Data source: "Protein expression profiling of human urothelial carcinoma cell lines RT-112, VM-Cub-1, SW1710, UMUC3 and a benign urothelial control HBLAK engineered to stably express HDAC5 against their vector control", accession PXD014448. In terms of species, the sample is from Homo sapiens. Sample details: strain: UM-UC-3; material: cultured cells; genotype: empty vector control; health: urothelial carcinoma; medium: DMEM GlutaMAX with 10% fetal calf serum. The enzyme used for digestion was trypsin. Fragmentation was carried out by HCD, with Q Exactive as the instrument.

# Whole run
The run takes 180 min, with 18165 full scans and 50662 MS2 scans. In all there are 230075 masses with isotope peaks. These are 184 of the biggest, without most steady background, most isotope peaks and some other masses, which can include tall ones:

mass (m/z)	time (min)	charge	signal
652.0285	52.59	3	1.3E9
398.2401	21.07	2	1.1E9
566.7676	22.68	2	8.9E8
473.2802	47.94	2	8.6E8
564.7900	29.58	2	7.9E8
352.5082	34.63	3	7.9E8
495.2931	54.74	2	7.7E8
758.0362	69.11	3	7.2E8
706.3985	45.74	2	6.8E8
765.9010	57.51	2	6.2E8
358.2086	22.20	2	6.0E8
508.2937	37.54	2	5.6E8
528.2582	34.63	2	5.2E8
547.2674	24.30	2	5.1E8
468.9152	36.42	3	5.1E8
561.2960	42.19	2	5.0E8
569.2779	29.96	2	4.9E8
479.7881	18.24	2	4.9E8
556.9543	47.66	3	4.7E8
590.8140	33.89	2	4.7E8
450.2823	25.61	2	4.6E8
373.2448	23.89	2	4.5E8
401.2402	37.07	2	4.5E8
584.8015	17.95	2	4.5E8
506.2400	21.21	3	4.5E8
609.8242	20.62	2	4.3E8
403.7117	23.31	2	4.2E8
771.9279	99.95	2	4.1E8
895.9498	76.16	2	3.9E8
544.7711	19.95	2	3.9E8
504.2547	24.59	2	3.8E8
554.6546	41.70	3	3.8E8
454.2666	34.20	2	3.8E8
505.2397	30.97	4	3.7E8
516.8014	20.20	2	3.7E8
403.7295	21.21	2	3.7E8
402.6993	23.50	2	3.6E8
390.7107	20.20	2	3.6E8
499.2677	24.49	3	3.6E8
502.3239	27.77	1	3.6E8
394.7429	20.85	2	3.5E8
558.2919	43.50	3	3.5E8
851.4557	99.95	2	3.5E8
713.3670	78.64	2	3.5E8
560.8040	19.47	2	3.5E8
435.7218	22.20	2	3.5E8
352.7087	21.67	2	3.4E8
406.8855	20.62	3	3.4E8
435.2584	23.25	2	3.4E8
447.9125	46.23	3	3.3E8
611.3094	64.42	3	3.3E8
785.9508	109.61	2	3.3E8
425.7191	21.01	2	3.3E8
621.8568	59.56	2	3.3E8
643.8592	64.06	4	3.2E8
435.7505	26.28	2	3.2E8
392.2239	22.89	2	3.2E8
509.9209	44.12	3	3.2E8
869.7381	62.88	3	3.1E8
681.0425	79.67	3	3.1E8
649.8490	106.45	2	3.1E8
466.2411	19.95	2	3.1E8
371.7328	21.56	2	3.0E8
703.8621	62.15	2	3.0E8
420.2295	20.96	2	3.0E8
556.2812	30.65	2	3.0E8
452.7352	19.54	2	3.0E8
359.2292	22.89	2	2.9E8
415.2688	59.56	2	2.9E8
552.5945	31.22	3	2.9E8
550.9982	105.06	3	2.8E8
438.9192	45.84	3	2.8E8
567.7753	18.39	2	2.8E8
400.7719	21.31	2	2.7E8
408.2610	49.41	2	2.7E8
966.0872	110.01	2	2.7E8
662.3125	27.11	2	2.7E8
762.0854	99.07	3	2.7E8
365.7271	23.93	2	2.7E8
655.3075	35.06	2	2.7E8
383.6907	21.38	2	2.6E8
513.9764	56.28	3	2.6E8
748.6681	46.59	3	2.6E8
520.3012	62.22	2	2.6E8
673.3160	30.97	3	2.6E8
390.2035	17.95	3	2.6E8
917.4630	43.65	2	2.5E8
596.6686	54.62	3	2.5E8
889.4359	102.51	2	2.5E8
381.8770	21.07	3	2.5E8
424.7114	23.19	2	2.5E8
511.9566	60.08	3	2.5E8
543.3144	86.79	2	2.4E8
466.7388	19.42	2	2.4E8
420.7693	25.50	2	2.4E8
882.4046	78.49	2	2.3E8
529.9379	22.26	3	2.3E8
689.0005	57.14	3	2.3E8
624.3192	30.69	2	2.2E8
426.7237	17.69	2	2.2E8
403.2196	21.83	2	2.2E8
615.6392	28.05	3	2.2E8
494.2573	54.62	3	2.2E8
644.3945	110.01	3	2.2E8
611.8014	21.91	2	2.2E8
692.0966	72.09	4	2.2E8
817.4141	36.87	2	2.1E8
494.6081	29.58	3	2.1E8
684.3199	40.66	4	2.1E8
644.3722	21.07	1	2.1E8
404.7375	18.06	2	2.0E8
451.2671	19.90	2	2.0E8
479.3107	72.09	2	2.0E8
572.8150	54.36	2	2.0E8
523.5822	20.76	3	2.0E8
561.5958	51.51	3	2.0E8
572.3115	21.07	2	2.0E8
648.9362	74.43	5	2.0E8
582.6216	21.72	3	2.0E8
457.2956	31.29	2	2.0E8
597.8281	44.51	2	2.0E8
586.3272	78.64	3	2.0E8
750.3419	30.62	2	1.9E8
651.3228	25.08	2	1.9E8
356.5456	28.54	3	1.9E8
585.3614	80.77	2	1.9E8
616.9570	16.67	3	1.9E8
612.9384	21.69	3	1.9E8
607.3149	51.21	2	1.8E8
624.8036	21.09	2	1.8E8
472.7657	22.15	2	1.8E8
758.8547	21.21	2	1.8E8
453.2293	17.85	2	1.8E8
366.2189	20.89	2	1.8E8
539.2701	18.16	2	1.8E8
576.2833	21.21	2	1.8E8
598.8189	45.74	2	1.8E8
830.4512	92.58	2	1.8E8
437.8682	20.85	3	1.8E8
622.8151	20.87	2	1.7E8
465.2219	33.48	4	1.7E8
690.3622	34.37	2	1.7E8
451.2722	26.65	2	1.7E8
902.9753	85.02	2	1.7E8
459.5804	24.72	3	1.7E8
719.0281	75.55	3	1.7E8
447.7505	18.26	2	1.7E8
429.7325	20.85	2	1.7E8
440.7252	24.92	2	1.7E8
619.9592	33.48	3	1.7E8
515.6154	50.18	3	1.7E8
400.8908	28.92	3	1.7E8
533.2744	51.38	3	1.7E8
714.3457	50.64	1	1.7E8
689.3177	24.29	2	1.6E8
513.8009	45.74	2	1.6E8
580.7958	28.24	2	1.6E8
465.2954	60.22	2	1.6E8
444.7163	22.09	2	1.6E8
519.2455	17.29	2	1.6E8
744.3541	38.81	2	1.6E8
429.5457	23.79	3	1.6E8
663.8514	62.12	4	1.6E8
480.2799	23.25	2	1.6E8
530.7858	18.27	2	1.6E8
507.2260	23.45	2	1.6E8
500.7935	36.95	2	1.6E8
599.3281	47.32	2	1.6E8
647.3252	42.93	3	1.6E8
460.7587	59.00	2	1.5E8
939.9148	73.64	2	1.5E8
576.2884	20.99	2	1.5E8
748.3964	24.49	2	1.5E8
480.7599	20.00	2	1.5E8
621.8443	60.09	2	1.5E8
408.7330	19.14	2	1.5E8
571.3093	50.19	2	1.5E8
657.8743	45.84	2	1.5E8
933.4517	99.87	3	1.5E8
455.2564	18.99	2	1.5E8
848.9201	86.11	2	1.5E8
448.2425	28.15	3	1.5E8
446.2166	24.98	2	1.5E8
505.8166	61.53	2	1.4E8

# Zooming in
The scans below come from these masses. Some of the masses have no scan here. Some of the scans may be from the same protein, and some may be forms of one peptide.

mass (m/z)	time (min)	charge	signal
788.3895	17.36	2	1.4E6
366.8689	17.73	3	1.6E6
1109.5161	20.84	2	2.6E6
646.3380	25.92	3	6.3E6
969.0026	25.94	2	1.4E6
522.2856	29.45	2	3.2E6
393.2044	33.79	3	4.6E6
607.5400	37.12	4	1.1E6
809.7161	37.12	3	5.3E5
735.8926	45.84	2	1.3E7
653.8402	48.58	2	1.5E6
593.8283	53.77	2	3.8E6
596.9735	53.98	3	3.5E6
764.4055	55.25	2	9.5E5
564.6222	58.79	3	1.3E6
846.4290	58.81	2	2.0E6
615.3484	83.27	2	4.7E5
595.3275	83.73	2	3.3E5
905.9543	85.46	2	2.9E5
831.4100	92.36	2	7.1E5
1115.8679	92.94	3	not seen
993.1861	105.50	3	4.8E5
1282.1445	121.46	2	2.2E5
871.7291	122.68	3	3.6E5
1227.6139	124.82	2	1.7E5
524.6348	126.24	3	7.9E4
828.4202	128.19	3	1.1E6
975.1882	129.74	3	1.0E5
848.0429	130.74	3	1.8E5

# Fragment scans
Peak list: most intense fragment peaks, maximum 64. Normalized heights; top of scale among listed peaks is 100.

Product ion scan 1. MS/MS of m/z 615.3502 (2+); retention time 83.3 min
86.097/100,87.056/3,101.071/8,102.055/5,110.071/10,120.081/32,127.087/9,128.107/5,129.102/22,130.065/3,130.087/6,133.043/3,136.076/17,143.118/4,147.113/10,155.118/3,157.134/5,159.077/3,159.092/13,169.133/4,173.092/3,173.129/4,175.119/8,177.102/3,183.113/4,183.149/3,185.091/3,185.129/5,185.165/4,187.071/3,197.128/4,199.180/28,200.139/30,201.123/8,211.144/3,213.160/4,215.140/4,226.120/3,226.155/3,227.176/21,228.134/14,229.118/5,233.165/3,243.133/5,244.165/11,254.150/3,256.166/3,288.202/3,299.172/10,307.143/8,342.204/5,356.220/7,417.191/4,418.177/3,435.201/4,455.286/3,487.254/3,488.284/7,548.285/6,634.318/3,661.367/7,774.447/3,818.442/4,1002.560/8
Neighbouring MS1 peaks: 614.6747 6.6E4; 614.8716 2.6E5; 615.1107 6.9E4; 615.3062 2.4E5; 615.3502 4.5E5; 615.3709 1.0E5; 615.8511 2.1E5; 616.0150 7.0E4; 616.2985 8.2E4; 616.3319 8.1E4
Peak annotations: 86.097: L/I immonium, 87.056: a1, 102.055: E immonium, 120.081: F immonium, 129.102: y1-H2O, 130.087: y1-NH3, 147.113: y1, 157.134: int LA-CO, 159.077: int GE-CO, 185.129: int LA, 187.071: int GE, 200.139: a2, 226.155: y2-H2O, 228.134: b2, 244.165: y2, 256.166: int ALA, 299.172: b3, 487.254: y5, 634.318: y6, 818.442: y8, 1002.560: y10
Possible identities:
1. (cam)-GLALALFGGEPK, probability 70%
2. anything else, probability 30%
From: DNA replication licensing factor MCM2 (MCM2, P49736), if the peptide is right

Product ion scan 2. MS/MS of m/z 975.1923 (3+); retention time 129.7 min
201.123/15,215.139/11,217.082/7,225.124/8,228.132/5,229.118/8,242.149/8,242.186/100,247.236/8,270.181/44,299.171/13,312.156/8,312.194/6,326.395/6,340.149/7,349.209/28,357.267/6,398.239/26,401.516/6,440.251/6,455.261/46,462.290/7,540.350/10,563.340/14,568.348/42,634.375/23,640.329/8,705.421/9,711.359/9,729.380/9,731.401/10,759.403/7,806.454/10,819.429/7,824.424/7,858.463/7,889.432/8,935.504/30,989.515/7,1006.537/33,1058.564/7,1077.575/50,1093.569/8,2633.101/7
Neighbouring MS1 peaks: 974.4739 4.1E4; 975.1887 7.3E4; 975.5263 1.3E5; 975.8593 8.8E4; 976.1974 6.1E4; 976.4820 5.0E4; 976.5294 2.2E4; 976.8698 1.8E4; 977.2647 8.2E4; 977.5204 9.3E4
Peak annotations: 201.123: int VT, 215.139: int TL, 217.082: int DT, 229.118: int VE, 242.149: int IQ, 242.186: a2, 270.181: b2, 299.171: int IQG, 349.209: y3, 398.239: b3, 455.261: b4, 462.290: y4, 540.350: a5, 563.340: y5, 568.348: b5, 634.375: y6, 705.421: y7, 731.401: b6, 806.454: y8, 935.504: y9, 989.515: y10-NH3, 1006.537: y10, 1058.564: b10-NH3, 1077.575: y11
Possible identities:
1. (cam)-VIQGLYSGVTTVELDTLAAETAATLTTK, probability 75%
2. anything else, probability 25%
From: Ribonucleoside-diphosphate reductase large subunit (RRM1, P23921), if the peptide is right

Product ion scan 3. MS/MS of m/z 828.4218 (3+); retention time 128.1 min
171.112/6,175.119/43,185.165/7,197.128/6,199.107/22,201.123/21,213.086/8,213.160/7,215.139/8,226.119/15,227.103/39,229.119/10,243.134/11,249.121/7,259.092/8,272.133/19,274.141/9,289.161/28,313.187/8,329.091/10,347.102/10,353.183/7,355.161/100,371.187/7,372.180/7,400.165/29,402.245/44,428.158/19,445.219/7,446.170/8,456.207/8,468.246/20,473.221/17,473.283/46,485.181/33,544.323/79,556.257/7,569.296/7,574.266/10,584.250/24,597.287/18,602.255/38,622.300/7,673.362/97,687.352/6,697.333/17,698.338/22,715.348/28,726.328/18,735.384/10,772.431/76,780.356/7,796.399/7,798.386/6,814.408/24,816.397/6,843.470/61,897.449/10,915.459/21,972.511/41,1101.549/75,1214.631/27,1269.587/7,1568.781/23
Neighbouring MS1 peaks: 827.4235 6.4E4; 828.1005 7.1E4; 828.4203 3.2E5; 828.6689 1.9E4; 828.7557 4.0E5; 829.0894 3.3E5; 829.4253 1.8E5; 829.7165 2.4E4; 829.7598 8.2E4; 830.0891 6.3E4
Peak annotations: 171.112: int AV, 175.119: y1, 185.165: int VI-CO, 199.107: int TP, 201.123: int VT, 213.160: int VI, 215.139: int IE-CO, 227.103: int PE, 229.119: int VE, 243.134: int IE, 259.092: int EE, 272.133: y2-NH3, 289.161: y2, 313.187: int GVGV, 329.091: b3-H2O, 347.102: b3, 355.161: int PEQ, 402.245: y3, 428.158: b4-H2O, 446.170: b4, 456.207: int TPEQ, 468.246: int PEQI, 473.283: y4, 485.181: b5-H2O, 544.323: y5, 574.266: a6, 584.250: b6-H2O, 597.287: int PEQIE, 602.255: b6, 673.362: y6, 687.352: a7, 697.333: b7-H2O, 715.348: b7, 726.328: int PEQIEE, 772.431: y7, 796.399: b8-H2O, 814.408: b8, 843.470: y8, 897.449: b9-H2O, 915.459: b9, 972.511: y9, 1101.549: y10, 1214.631: y11, 1568.781: y14
Possible identities:
1. EC(cam)GVGVIVTPEQIEEAVEAAINR, probability 99%
From: Glutamine--tRNA ligase (QARS1, P47897)

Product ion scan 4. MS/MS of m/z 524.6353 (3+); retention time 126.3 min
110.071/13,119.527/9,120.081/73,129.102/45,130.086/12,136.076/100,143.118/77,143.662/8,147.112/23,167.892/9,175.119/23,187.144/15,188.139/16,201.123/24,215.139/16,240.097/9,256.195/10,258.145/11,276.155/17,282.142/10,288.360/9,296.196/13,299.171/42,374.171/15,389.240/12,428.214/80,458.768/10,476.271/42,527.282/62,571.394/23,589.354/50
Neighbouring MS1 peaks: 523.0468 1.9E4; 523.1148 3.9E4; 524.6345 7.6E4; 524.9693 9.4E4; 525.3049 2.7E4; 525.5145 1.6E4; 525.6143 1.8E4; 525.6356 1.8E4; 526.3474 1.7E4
Peak annotations: 129.102: y1-H2O, 130.086: y1-NH3, 143.118: a1, 147.112: y1, 187.144: int TL-CO, 201.123: int LS, 215.139: int TL, 258.145: y2-H2O, 276.155: y2, 282.142: b2-NH3, 299.171: b2, 389.240: y3, 428.214: b3, 476.271: y4, 527.282: b4, 589.354: y5
Possible identities:
1. (cam)-LQEVIETLLSLEK, probability 75%
2. anything else, probability 25%
From: 26S proteasome non-ATPase regulatory subunit 12 (PSMD12, O00232), if the peptide is right

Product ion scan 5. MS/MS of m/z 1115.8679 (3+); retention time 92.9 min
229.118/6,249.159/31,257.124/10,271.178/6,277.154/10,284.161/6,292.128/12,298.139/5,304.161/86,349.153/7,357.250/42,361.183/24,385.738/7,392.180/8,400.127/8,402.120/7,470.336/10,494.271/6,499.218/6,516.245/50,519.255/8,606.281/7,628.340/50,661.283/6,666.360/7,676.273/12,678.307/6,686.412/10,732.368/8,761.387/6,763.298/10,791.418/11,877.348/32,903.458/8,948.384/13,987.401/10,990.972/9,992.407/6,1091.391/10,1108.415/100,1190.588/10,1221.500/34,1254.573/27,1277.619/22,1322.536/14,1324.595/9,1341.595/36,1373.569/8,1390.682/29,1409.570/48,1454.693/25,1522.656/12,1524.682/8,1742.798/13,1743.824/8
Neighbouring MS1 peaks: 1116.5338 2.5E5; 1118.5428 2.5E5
Peak annotations: 249.159: a2, 277.154: b2, 292.128: int YQ, 304.161: y2, 499.218: y4-NH3, 516.245: y4, 519.255: b4, 606.281: b5, 676.273: y5, 763.298: y6, 877.348: y7, 903.458: b8, 948.384: y8, 1091.391: y9-NH3, 1108.415: y9, 1190.588: b22-NH3²⁺, 1221.500: y10, 1322.536: y11, 1409.570: y12, 1454.693: b27-H2O²⁺, 1522.656: y13
Possible identities:
1. LYQNSPLSSHPVVALSELSTLC(cam)ANSC(cam)PDER via the M+1 peak, probability 99%
From: Charged multivesicular body protein 7 (CHMP7, Q8WUX9)

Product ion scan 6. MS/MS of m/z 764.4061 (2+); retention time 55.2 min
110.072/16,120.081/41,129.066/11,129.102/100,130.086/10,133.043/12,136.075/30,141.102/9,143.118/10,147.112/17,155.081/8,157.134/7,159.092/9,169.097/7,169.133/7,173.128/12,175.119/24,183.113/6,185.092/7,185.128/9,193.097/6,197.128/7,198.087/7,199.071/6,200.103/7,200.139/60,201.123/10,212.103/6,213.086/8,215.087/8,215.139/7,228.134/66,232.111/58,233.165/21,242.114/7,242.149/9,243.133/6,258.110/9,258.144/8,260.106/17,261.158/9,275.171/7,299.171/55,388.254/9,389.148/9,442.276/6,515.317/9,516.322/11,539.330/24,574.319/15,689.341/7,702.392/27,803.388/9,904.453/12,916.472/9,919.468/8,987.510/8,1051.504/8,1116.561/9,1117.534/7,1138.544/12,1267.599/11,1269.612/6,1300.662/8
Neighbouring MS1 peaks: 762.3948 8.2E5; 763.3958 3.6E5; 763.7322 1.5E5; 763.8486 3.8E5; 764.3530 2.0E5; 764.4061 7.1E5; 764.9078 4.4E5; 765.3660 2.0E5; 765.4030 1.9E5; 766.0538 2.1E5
Peak annotations: 129.102: a1, 130.086: y1-NH3, 147.112: y1, 157.134: int AI-CO, 185.128: int AI, 200.139: a2, 215.139: int IE-CO, 228.134: b2, 242.149: int LQ, 243.133: int IE, 258.144: y2-NH3, 275.171: y2, 299.171: b3, 388.254: y3, 574.319: y5, 689.341: y6, 803.388: y7, 916.472: y8, 987.510: y9, 1116.561: y10, 1300.662: y12
Possible identities:
1. (cam)-VAAIEALNDGELQK, probability 70%
2. anything else, probability 30%
From: Putative protein FAM10A4 (ST13P4, Q8IZP2) (or a close relative), if the peptide is right

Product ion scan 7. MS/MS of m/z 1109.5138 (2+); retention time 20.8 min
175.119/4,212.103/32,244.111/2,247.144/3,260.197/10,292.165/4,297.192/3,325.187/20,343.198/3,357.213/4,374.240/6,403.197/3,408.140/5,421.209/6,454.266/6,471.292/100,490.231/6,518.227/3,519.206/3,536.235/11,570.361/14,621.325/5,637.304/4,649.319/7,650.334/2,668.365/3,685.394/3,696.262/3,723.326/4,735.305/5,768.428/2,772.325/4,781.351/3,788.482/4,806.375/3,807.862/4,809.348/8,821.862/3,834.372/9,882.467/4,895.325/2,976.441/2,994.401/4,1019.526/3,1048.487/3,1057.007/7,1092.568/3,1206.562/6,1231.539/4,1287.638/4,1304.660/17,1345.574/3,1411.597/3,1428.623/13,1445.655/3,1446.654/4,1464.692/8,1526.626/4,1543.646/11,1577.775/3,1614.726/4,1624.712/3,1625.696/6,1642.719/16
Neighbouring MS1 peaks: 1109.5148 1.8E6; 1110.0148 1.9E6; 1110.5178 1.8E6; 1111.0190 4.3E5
Peak annotations: 212.103: int PN, 260.197: y2, 292.165: b2, 325.187: int PNI, 357.213: y3-NH3, 374.240: y3, 403.197: b3-H2O, 408.140: int YED, 421.209: b3, 454.266: y4-NH3, 471.292: y4, 518.227: b4-H2O, 519.206: b4-NH3, 536.235: b4, 570.361: y5, 621.325: a5, 649.319: b5, 668.365: y6-NH3, 685.394: y6, 781.351: a6, 809.348: b6, 1231.539: b10, 1345.574: b11
Possible identities:
1. KYEDIC(cam)PSTHNM(cam)DVPNIK, probability 75%
2. anything else, probability 25%
From: Eukaryotic translation initiation factor 5A-1 (EIF5A, P63241) (or a close relative), if the peptide is right

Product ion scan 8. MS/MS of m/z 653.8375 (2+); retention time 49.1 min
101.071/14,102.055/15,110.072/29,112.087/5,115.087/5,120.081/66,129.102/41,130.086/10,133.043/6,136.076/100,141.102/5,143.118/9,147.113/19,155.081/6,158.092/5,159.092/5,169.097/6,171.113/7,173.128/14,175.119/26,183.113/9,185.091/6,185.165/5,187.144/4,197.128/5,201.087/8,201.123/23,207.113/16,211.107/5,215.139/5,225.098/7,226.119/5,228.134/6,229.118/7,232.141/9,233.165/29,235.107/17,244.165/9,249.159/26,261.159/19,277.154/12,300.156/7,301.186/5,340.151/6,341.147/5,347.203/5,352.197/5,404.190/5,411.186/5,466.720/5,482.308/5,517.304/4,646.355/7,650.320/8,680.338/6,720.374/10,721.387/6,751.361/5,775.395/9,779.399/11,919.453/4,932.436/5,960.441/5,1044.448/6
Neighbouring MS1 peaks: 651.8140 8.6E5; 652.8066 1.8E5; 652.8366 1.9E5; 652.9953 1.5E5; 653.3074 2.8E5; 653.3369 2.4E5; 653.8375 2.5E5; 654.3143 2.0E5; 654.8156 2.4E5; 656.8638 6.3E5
Peak annotations: 102.055: a1, 112.087: R-NH3 immonium, 136.076: Y immonium, 158.092: y1-NH3, 175.119: y1, 201.123: a2, 211.107: b2-H2O, 229.118: b2, 232.141: y2, 300.156: int VEA, 340.151: b3-H2O, 404.190: y4, 411.186: b4-H2O, 680.338: y6, 779.399: y7
Possible identities:
1. EVEAVVYLGDGR, probability 99%
From: 2-(3-amino-3-carboxypropyl)histidine synthase subunit 1 (DPH1, Q9BZG8)

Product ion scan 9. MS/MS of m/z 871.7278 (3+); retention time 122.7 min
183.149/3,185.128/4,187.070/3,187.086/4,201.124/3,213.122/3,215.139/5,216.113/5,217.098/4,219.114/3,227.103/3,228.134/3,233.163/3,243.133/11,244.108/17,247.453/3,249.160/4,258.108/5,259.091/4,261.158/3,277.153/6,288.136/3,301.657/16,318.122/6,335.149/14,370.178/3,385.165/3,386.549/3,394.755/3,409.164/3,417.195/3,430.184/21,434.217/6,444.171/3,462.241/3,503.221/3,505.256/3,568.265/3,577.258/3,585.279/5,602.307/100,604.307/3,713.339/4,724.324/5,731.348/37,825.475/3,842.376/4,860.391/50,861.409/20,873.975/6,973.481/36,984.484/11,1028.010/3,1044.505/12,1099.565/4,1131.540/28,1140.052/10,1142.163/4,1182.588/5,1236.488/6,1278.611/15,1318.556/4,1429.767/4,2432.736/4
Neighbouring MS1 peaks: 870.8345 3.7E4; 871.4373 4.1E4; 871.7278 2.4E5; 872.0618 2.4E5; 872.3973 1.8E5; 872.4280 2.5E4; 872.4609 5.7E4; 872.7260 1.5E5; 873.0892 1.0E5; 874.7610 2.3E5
Peak annotations: 185.128: int AL, 187.070: int AD, 215.139: int LE-CO, 216.113: a2, 227.103: int EP, 243.133: int LE, 244.108: b2, 258.108: int EQ, 259.091: int EE, 301.657: y5²⁺, 318.122: y2-NH3, 335.149: y2, 417.195: y3-NH3, 430.184: b3, 434.217: y3, 444.171: int QEAD, 505.256: y4, 577.258: b4, 585.279: y5-NH3, 602.307: y5, 713.339: y6-H2O, 731.348: y6, 842.376: y7-H2O, 860.391: y7, 973.481: y8, 1044.505: y9, 1131.540: y10, 1236.488: b10, 1278.611: y11
Possible identities:
1. GWWFSEQEADVFSALEEPAVC(cam)R, probability 99%
From: Esterase OVCA2 (OVCA2, Q8WZ82)

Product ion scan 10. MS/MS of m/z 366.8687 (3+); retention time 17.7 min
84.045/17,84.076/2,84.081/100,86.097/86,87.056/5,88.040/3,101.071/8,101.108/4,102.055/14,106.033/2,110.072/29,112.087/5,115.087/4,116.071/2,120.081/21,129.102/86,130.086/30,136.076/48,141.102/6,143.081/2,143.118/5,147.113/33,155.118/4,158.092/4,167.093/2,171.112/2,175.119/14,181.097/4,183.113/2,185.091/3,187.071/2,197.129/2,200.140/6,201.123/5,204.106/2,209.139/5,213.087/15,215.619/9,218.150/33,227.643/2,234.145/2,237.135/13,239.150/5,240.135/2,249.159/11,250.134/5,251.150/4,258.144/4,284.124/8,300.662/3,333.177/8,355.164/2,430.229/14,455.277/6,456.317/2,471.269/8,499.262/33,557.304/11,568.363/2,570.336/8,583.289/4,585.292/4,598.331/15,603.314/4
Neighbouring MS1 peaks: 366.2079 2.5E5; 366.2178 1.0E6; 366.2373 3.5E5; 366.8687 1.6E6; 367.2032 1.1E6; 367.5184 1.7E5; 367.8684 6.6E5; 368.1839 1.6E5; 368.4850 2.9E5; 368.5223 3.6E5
Peak annotations: 84.045: E-H2O immonium, 84.081: K-NH3 immonium, 88.040: D immonium, 101.108: K immonium, 102.055: E immonium, 112.087: R-NH3 immonium, 129.102: a1, 130.086: y1-NH3, 147.113: y1, 167.093: y3²⁺, 200.140: y2-H2O, 201.123: y2-NH3, 215.619: y4²⁺, 218.150: y2, 250.134: b4²⁺, 284.124: int APD, 333.177: y3, 355.164: int APDA, 430.229: y4, 471.269: a4, 499.262: b4, 570.336: a5, 598.331: b5
Possible identities:
1. (cam)-VRGEVAPDAK, probability 45%
2. VRGE(cam)VAPDAK, probability 15%
3. anything else, probability 40%
The doubt is over which residue is modified.
From: Galectin-1 (LGALS1, P09382), if the peptide is right

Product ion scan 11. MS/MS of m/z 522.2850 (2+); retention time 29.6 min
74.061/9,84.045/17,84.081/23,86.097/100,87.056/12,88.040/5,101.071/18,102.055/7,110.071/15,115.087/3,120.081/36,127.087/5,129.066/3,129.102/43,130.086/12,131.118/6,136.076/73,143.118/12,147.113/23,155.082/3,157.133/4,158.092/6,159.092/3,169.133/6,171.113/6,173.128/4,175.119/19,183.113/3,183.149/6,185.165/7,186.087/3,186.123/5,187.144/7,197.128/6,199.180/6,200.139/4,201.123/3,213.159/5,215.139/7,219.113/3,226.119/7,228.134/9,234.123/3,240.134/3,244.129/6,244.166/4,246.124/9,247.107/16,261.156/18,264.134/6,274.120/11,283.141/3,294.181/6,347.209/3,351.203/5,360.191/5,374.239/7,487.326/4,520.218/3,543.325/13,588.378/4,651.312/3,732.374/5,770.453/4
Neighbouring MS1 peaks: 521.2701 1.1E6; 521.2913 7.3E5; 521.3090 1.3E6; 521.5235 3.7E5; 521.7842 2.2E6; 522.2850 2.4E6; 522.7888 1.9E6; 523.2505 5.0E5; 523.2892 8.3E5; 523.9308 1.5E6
Peak annotations: 74.061: T immonium, 84.045: Q-NH3 immonium, 84.081: K-NH3 immonium, 86.097: L/I immonium, 87.056: N immonium, 101.071: a1, 129.102: y1-H2O, 130.086: y1-NH3, 136.076: Y immonium, 147.113: y1, 187.144: int TL-CO, 197.128: int TL-H2O, 200.139: int LN-CO, 215.139: int TL, 228.134: int LN, 244.129: y2-NH3, 244.166: y4²⁺, 261.156: y2, 264.134: a2, 274.120: b2-H2O, 374.239: y3, 487.326: y4, 588.378: y5, 651.312: b5-H2O
Possible identities:
1. QYYTLLNK via the M+1 peak, probability 85%
2. anything else, probability 15%
From: Ras GTPase-activating protein-binding protein 2 (G3BP2, Q9UN86)

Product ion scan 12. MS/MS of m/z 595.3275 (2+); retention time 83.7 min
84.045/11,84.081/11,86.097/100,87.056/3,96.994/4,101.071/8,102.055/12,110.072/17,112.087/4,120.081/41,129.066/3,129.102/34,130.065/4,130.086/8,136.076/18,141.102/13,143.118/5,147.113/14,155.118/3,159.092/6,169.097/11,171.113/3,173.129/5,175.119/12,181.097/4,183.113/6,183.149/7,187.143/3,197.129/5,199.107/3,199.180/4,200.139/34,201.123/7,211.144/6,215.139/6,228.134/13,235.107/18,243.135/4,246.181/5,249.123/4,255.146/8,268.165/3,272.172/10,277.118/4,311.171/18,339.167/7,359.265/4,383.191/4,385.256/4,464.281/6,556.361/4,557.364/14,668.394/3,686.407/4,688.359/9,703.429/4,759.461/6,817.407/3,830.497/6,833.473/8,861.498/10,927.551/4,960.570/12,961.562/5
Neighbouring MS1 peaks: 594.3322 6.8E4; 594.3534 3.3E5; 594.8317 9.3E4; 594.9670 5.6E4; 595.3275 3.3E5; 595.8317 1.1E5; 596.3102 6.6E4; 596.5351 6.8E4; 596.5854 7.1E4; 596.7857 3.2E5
Peak annotations: 84.081: K-NH3 immonium, 86.097: L/I immonium, 120.081: F immonium, 129.102: y1-H2O, 130.086: y1-NH3, 147.113: y1, 235.107: a2, 246.181: y2, 268.165: int PAV, 359.265: y3, 383.191: int PAVD, 464.281: y9²⁺, 759.461: y7, 830.497: y8, 927.551: y9
Possible identities:
1. DFPAVDSVLVK, probability 99%
From: E3 ubiquitin-protein ligase HECTD3 (HECTD3, Q5T447)

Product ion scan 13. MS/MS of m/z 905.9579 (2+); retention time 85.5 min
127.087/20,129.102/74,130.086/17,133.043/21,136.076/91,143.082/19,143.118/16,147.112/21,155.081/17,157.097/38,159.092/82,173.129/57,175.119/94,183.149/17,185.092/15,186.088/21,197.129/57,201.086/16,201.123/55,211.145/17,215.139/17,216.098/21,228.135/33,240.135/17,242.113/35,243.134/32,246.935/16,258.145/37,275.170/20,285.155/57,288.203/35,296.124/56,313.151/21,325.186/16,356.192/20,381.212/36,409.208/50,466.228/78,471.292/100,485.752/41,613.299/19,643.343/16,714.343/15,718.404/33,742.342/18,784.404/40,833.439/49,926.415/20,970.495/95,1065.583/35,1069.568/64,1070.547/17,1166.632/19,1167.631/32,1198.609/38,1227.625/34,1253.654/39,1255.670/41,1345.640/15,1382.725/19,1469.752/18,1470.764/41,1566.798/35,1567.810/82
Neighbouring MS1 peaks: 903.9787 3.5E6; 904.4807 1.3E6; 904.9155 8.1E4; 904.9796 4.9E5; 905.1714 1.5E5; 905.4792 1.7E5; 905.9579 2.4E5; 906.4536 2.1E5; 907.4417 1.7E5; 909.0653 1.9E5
Peak annotations: 175.119: y1, 296.124: b3, 381.212: a4, 409.208: b4, 466.228: b5, 485.752: y8²⁺, 613.299: b6, 643.343: int PLGFEV, 714.343: a7, 718.404: y6, 742.342: b7, 833.439: y7, 970.495: y8, 1069.568: y9, 1198.609: y10
Possible identities:
1. (pyro)-QSPLGFEVHDEITVTR, probability 90%
From: Structural maintenance of chromosomes protein 2 (SMC2, O95347)

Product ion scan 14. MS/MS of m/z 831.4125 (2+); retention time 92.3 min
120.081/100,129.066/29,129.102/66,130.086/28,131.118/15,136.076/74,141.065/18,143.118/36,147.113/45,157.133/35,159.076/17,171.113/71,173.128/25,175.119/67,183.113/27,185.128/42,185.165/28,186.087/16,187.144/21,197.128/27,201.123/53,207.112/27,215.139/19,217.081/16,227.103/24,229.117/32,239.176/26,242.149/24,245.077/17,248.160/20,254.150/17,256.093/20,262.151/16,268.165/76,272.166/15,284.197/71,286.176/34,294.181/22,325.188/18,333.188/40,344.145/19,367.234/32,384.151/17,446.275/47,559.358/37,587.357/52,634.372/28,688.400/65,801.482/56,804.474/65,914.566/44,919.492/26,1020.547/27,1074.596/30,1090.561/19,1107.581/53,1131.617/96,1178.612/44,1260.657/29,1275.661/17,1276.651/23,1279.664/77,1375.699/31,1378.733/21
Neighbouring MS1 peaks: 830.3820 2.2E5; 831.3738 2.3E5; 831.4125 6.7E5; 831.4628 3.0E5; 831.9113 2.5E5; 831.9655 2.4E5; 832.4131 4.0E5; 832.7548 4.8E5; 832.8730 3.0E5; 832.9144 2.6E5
Peak annotations: 129.066: b2, 175.119: y1, 186.087: b3, 262.151: y2, 333.188: y3, 384.151: b5-H2O, 446.275: y4, 559.358: y5, 688.400: y6, 801.482: y7, 914.566: y8, 1074.596: y9, 1131.617: y10, 1260.657: y11, 1375.699: y12
Possible identities:
1. GAGTDEGC(cam)LIEILASR, probability 99%
From: Annexin A4 (ANXA4, P09525)

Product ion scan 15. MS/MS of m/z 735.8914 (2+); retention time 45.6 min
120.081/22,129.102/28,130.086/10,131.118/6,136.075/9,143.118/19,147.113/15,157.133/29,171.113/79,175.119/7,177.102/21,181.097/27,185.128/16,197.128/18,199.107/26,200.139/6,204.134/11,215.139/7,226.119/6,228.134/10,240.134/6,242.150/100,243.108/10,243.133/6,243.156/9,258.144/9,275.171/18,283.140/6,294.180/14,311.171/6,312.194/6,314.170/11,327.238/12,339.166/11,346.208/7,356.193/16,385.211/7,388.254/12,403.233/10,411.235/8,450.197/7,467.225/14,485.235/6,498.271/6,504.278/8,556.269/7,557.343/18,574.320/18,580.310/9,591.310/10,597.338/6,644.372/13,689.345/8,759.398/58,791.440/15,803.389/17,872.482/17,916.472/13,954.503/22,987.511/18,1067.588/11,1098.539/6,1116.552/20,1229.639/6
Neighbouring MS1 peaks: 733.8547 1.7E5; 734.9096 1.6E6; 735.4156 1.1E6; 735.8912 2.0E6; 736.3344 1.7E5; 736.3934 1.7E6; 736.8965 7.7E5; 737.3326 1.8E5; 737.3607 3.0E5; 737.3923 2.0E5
Peak annotations: 129.102: y1-H2O, 130.086: y1-NH3, 143.118: a2, 147.113: y1, 171.113: b2, 242.150: b3, 258.144: y2-NH3, 275.171: y2, 314.170: int AIE, 385.211: int AAIE, 388.254: y3, 574.320: y5, 689.345: y6, 803.389: y7, 916.472: y8, 987.511: y9, 1098.539: y10-H2O, 1116.552: y10, 1229.639: y11
Possible identities:
1. VAAIEALNDGELQK, probability 99%
From: Putative protein FAM10A4 (ST13P4, Q8IZP2) (or a close relative)

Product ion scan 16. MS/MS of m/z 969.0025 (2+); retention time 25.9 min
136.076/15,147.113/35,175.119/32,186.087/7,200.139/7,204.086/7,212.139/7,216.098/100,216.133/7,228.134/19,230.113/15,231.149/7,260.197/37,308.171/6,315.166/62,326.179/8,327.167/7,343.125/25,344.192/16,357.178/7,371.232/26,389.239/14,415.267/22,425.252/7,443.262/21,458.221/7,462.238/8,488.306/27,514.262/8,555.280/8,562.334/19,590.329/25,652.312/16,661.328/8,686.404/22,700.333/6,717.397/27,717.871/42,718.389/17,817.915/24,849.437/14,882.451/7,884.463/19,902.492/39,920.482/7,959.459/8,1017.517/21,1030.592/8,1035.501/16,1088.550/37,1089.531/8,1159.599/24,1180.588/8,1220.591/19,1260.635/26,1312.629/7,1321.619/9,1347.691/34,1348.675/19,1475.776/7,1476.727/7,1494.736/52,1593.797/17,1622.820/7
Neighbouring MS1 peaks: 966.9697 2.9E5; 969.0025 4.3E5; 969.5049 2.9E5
Peak annotations: 147.113: y1, 186.087: int GQ, 200.139: int QV-CO, 216.098: int SQ, 216.133: b2, 228.134: int QV, 230.113: int QT, 260.197: y2, 315.166: int SQV, 326.179: b3-H2O, 327.167: b3-NH3, 344.192: b3, 357.178: int QVE, 371.232: y3-H2O, 389.239: y3, 415.267: a4, 425.252: b4-H2O, 443.262: b4, 458.221: int TQVE, 488.306: y4, 562.334: a5, 590.329: b5, 652.312: b13-H2O²⁺, 661.328: b13²⁺, 849.437: b8, 902.492: y8, 920.482: b9, 1017.517: y9, 1035.501: b10, 1088.550: y10, 1159.599: y11, 1220.591: b12, 1260.635: y12, 1321.619: b13, 1347.691: y13, 1476.727: y14-H2O, 1494.736: y14, 1593.797: y15
Possible identities:
1. KSQVFSTAADGQTQVEIK, probability 99%
From: Stress-70 protein, mitochondrial (HSPA9, P38646)

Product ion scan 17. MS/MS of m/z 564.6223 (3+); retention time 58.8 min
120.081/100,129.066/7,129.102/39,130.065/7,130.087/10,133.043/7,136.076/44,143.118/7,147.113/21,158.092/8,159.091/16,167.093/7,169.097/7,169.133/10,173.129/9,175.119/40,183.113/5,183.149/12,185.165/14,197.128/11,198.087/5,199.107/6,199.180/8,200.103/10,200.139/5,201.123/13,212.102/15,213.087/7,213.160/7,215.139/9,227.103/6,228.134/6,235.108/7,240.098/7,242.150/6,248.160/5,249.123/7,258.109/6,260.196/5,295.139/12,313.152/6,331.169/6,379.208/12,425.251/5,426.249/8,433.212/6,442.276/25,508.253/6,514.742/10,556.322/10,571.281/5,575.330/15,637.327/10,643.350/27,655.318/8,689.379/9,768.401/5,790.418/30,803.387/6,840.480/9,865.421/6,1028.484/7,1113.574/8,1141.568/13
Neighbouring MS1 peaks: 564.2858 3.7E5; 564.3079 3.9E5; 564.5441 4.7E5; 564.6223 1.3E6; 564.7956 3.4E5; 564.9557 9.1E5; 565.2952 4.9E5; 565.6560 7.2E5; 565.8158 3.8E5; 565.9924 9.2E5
Peak annotations: 120.081: F immonium, 158.092: y1-NH3, 175.119: y1, 200.103: b2, 228.134: int AGV, 425.251: y4-NH3, 442.276: y4, 556.322: y5, 643.350: y6, 790.418: y7
Possible identities:
1. AQQEFAAGVFSNPAVR, probability 90%
From: Secretory carrier-associated membrane protein 3 (SCAMP3, O14828)

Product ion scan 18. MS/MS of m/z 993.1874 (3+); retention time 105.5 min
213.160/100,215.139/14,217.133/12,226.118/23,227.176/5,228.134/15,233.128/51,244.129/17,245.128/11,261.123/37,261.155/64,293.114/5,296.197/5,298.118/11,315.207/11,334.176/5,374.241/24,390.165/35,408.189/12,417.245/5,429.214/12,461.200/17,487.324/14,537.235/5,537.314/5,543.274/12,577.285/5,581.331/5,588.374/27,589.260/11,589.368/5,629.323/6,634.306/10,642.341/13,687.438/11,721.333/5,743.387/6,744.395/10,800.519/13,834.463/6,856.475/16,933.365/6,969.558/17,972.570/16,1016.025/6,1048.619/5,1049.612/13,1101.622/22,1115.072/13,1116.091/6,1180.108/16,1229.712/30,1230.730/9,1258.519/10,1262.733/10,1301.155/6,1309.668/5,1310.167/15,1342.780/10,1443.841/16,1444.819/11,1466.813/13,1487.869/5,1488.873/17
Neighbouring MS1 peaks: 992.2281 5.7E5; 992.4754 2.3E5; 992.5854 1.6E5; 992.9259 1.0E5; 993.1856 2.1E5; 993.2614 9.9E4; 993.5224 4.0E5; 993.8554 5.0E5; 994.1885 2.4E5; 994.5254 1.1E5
Peak annotations: 213.160: b2, 215.139: int LT, 217.133: int FP-CO, 227.176: int LI, 228.134: int IN, 233.128: int PY-CO, 244.129: y2-NH3, 245.128: int FP, 261.123: int PY, 261.155: y2, 293.114: int YE, 374.241: y3, 390.165: int PYE, 408.189: int FPY, 461.200: int PYEA, 487.324: y4, 537.235: int FPYE, 588.374: y5, 589.260: int PYEAQ, 687.438: y6, 800.519: y7, 972.570: y9, 1101.622: y10, 1115.072: y20²⁺, 1229.712: y11, 1301.155: y23-NH3²⁺, 1309.668: y23²⁺, 1310.167: y23²⁺ isotope, 1342.780: y12, 1443.841: y13
Possible identities:
1. VIFPYEAQNDDELTIKEGDIVTLINK, probability 99%
From: SH3 domain-containing kinase-binding protein 1 (SH3KBP1, Q96B97)

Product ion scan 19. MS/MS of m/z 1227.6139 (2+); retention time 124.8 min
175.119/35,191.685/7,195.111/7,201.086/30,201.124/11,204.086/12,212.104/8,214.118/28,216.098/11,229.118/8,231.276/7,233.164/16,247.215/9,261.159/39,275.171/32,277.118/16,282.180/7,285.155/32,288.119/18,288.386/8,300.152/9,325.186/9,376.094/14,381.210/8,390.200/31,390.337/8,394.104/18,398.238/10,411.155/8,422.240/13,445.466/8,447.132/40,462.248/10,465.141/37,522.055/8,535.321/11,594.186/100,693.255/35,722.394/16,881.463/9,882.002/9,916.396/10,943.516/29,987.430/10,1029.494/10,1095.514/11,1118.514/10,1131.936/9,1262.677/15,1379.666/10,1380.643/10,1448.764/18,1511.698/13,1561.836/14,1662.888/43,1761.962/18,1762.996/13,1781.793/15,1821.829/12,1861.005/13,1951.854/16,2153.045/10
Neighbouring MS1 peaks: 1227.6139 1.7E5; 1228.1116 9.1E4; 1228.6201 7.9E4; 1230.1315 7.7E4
Peak annotations: 195.111: int PP, 201.086: int AE, 201.124: y2-NH3, 229.118: int EV, 233.164: int LF-CO, 261.159: int LF, 275.171: y3, 288.119: int SAE, 300.152: int AEV, 376.094: b3-H2O, 394.104: b3, 422.240: y4, 447.132: b4-H2O, 465.141: b4, 535.321: y5, 594.186: b5, 693.255: b6, 943.516: y9, 1262.677: y11, 1448.764: y12, 1511.698: b12, 1561.836: y13, 1662.888: y14, 1761.962: y15, 1861.005: y16
Possible identities:
1. C(pyrocam)YSAEVVTLWYRPPDVLFGAK, probability 70%
2. anything else, probability 30%
From: Cyclin-dependent kinase 5 (CDK5, Q00535), if the peptide is right

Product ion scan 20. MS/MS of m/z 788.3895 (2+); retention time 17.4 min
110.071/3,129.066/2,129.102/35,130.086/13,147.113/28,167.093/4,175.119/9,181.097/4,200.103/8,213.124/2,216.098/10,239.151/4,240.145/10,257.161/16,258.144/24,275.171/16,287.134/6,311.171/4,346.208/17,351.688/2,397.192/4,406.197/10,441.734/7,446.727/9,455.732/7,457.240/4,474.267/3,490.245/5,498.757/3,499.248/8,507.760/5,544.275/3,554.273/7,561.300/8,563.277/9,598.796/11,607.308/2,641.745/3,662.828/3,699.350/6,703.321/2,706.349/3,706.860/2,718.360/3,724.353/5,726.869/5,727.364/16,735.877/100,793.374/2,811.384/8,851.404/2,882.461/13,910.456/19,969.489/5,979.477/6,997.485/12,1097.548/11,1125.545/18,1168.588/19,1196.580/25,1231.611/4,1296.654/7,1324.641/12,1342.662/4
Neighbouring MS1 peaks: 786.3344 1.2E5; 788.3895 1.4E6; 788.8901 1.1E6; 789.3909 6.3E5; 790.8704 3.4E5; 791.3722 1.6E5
Peak annotations: 129.102: y1-H2O, 130.086: y1-NH3, 147.113: y1, 257.161: y2-H2O, 258.144: y2-NH3, 275.171: y2, 287.134: int SQA, 346.208: y3, 457.240: y4-NH3, 474.267: y4, 499.248: b4, 544.275: y5-NH3, 561.300: y5, 607.308: y12-H2O²⁺, 1231.611: y12
Possible identities:
1. (cam)-MRPGVAC(cam)SVSQAQK, probability 70%
2. M(cam)RPGVAC(cam)SVSQAQK, probability 5%
3. anything else, probability 25%
The doubt is over which residue is modified.
From: Large ribosomal subunit protein uL6 (RPL9, P32969), if the peptide is right

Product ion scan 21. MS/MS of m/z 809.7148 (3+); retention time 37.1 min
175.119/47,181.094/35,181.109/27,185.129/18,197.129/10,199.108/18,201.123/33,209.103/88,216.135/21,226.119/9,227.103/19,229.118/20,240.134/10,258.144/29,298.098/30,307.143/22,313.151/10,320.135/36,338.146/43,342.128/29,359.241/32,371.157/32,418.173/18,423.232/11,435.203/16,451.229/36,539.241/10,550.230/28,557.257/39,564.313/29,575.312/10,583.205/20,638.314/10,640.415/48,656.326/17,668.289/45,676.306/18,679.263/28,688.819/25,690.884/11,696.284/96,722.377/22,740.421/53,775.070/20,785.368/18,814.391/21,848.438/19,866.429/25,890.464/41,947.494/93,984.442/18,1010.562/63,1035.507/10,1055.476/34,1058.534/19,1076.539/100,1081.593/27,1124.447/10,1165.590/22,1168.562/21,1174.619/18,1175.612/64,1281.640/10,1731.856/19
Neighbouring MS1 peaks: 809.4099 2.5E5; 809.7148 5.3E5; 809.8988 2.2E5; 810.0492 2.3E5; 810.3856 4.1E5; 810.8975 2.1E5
Peak annotations: 175.119: y1, 226.119: int GPA, 298.098: b2, 342.128: int PED, 359.241: y3, 557.257: int PEDSK, 575.312: y5, 583.205: b5, 656.326: int PEDSKV, 668.289: a6, 676.306: b12²⁺, 679.263: b6-NH3, 696.284: b6, 722.377: y6, 866.429: y16²⁺, 890.464: y8, 947.494: y9, 1058.534: y10-H2O, 1076.539: y10, 1124.447: b10, 1175.612: y11, 1731.856: y16
Possible identities:
1. HC(cam)NNGIPEDSKVEGPAFTDAIR, probability 99%
From: Protein Niban 2 (NIBAN2, Q96TA1)

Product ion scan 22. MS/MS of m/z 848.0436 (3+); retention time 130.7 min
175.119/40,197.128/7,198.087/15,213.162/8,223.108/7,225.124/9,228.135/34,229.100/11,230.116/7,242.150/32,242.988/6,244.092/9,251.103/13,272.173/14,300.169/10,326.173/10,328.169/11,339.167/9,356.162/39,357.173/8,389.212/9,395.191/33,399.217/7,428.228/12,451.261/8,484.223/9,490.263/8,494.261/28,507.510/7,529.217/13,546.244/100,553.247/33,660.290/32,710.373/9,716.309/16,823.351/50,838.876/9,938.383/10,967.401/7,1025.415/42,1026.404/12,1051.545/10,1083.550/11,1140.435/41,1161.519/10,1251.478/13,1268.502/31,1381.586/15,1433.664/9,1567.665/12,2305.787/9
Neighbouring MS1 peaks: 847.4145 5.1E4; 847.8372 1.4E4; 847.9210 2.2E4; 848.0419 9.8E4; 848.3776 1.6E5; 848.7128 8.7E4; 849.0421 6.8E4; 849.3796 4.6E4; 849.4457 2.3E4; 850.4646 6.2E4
Peak annotations: 175.119: y1, 213.162: int IV, 223.108: int SY-CO, 228.135: int VQ, 229.100: a2, 242.150: int LQ, 244.092: int QD, 251.103: int SY, 300.169: int WL, 328.169: a3, 356.162: b3, 428.228: int LQW, 484.223: b4, 529.217: y4-NH3, 546.244: y4, 553.247: b5-H2O, 660.290: y5, 716.309: b6-H2O, 823.351: y6, 938.383: y7, 1025.415: y8, 1140.435: y9, 1161.519: b9, 1251.478: y10-NH3, 1268.502: y10, 1381.586: y11, 1567.665: y12
Possible identities:
1. C(pyrocam)IVQSYLQWLQDSDYNPNC(cam)R, probability 70%
2. anything else, probability 30%
From: Zinc finger protein-like 1 (ZFPL1, O95159), if the peptide is right

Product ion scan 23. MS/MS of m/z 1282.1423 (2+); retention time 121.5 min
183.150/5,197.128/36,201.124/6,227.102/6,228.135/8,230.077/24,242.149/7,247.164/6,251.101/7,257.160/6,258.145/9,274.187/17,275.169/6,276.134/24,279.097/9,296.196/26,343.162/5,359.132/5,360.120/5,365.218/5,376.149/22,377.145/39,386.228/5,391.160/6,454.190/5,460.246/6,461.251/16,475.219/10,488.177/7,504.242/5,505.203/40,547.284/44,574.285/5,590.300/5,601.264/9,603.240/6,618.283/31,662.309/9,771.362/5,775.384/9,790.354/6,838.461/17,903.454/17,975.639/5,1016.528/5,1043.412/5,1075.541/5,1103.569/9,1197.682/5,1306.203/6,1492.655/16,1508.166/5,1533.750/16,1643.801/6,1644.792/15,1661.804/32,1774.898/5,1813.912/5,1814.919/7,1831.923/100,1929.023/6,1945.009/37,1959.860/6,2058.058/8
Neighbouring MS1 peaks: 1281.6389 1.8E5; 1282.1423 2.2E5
Peak annotations: none
Possible identities: unknown

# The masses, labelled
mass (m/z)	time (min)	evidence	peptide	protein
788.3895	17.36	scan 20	(cam)-MRPGVAC(cam)SVSQAQK (uncertain)	RPL9, if the peptide is right
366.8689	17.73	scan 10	(cam)-VRGEVAPDAK (only a guess)	LGALS1, if the peptide is right
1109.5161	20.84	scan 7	KYEDIC(cam)PSTHNM(cam)DVPNIK (uncertain)	EIF5A (or a close relative), if the peptide is right
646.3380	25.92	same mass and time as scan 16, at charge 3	KSQVFSTAADGQTQVEIK	HSPA9
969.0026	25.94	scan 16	KSQVFSTAADGQTQVEIK	HSPA9
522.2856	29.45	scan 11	QYYTLLNK via the M+1 peak	G3BP2
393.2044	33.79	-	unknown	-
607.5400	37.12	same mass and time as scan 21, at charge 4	HC(cam)NNGIPEDSKVEGPAFTDAIR	NIBAN2
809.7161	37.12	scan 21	HC(cam)NNGIPEDSKVEGPAFTDAIR	NIBAN2
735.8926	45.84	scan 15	VAAIEALNDGELQK	ST13P4 (or a close relative)
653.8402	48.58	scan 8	EVEAVVYLGDGR	DPH1
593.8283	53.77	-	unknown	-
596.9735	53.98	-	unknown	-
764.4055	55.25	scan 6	(cam)-VAAIEALNDGELQK (uncertain)	ST13P4 (or a close relative), if the peptide is right
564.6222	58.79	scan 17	AQQEFAAGVFSNPAVR	SCAMP3
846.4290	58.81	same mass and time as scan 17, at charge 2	AQQEFAAGVFSNPAVR	SCAMP3
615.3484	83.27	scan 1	(cam)-GLALALFGGEPK (uncertain)	MCM2, if the peptide is right
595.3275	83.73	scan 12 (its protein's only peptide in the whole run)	DFPAVDSVLVK	HECTD3 (rests on one peptide)
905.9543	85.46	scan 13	(pyro)-QSPLGFEVHDEITVTR	SMC2
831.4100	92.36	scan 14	GAGTDEGC(cam)LIEILASR	ANXA4
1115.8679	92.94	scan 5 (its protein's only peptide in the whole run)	LYQNSPLSSHPVVALSELSTLC(cam)ANSC(cam)PDER via the M+1 peak	CHMP7 (rests on one peptide)
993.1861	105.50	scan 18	VIFPYEAQNDDELTIKEGDIVTLINK	SH3KBP1
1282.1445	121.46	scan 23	unknown	-
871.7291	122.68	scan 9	GWWFSEQEADVFSALEEPAVC(cam)R	OVCA2
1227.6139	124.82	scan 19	C(pyrocam)YSAEVVTLWYRPPDVLFGAK (uncertain)	CDK5, if the peptide is right
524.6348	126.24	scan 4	(cam)-LQEVIETLLSLEK (uncertain)	PSMD12, if the peptide is right
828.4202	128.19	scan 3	EC(cam)GVGVIVTPEQIEEAVEAAINR	QARS1
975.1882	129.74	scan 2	(cam)-VIQGLYSGVTTVELDTLAAETAATLTTK (uncertain)	RRM1, if the peptide is right
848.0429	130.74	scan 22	C(pyrocam)IVQSYLQWLQDSDYNPNC(cam)R (uncertain)	ZFPL1, if the peptide is right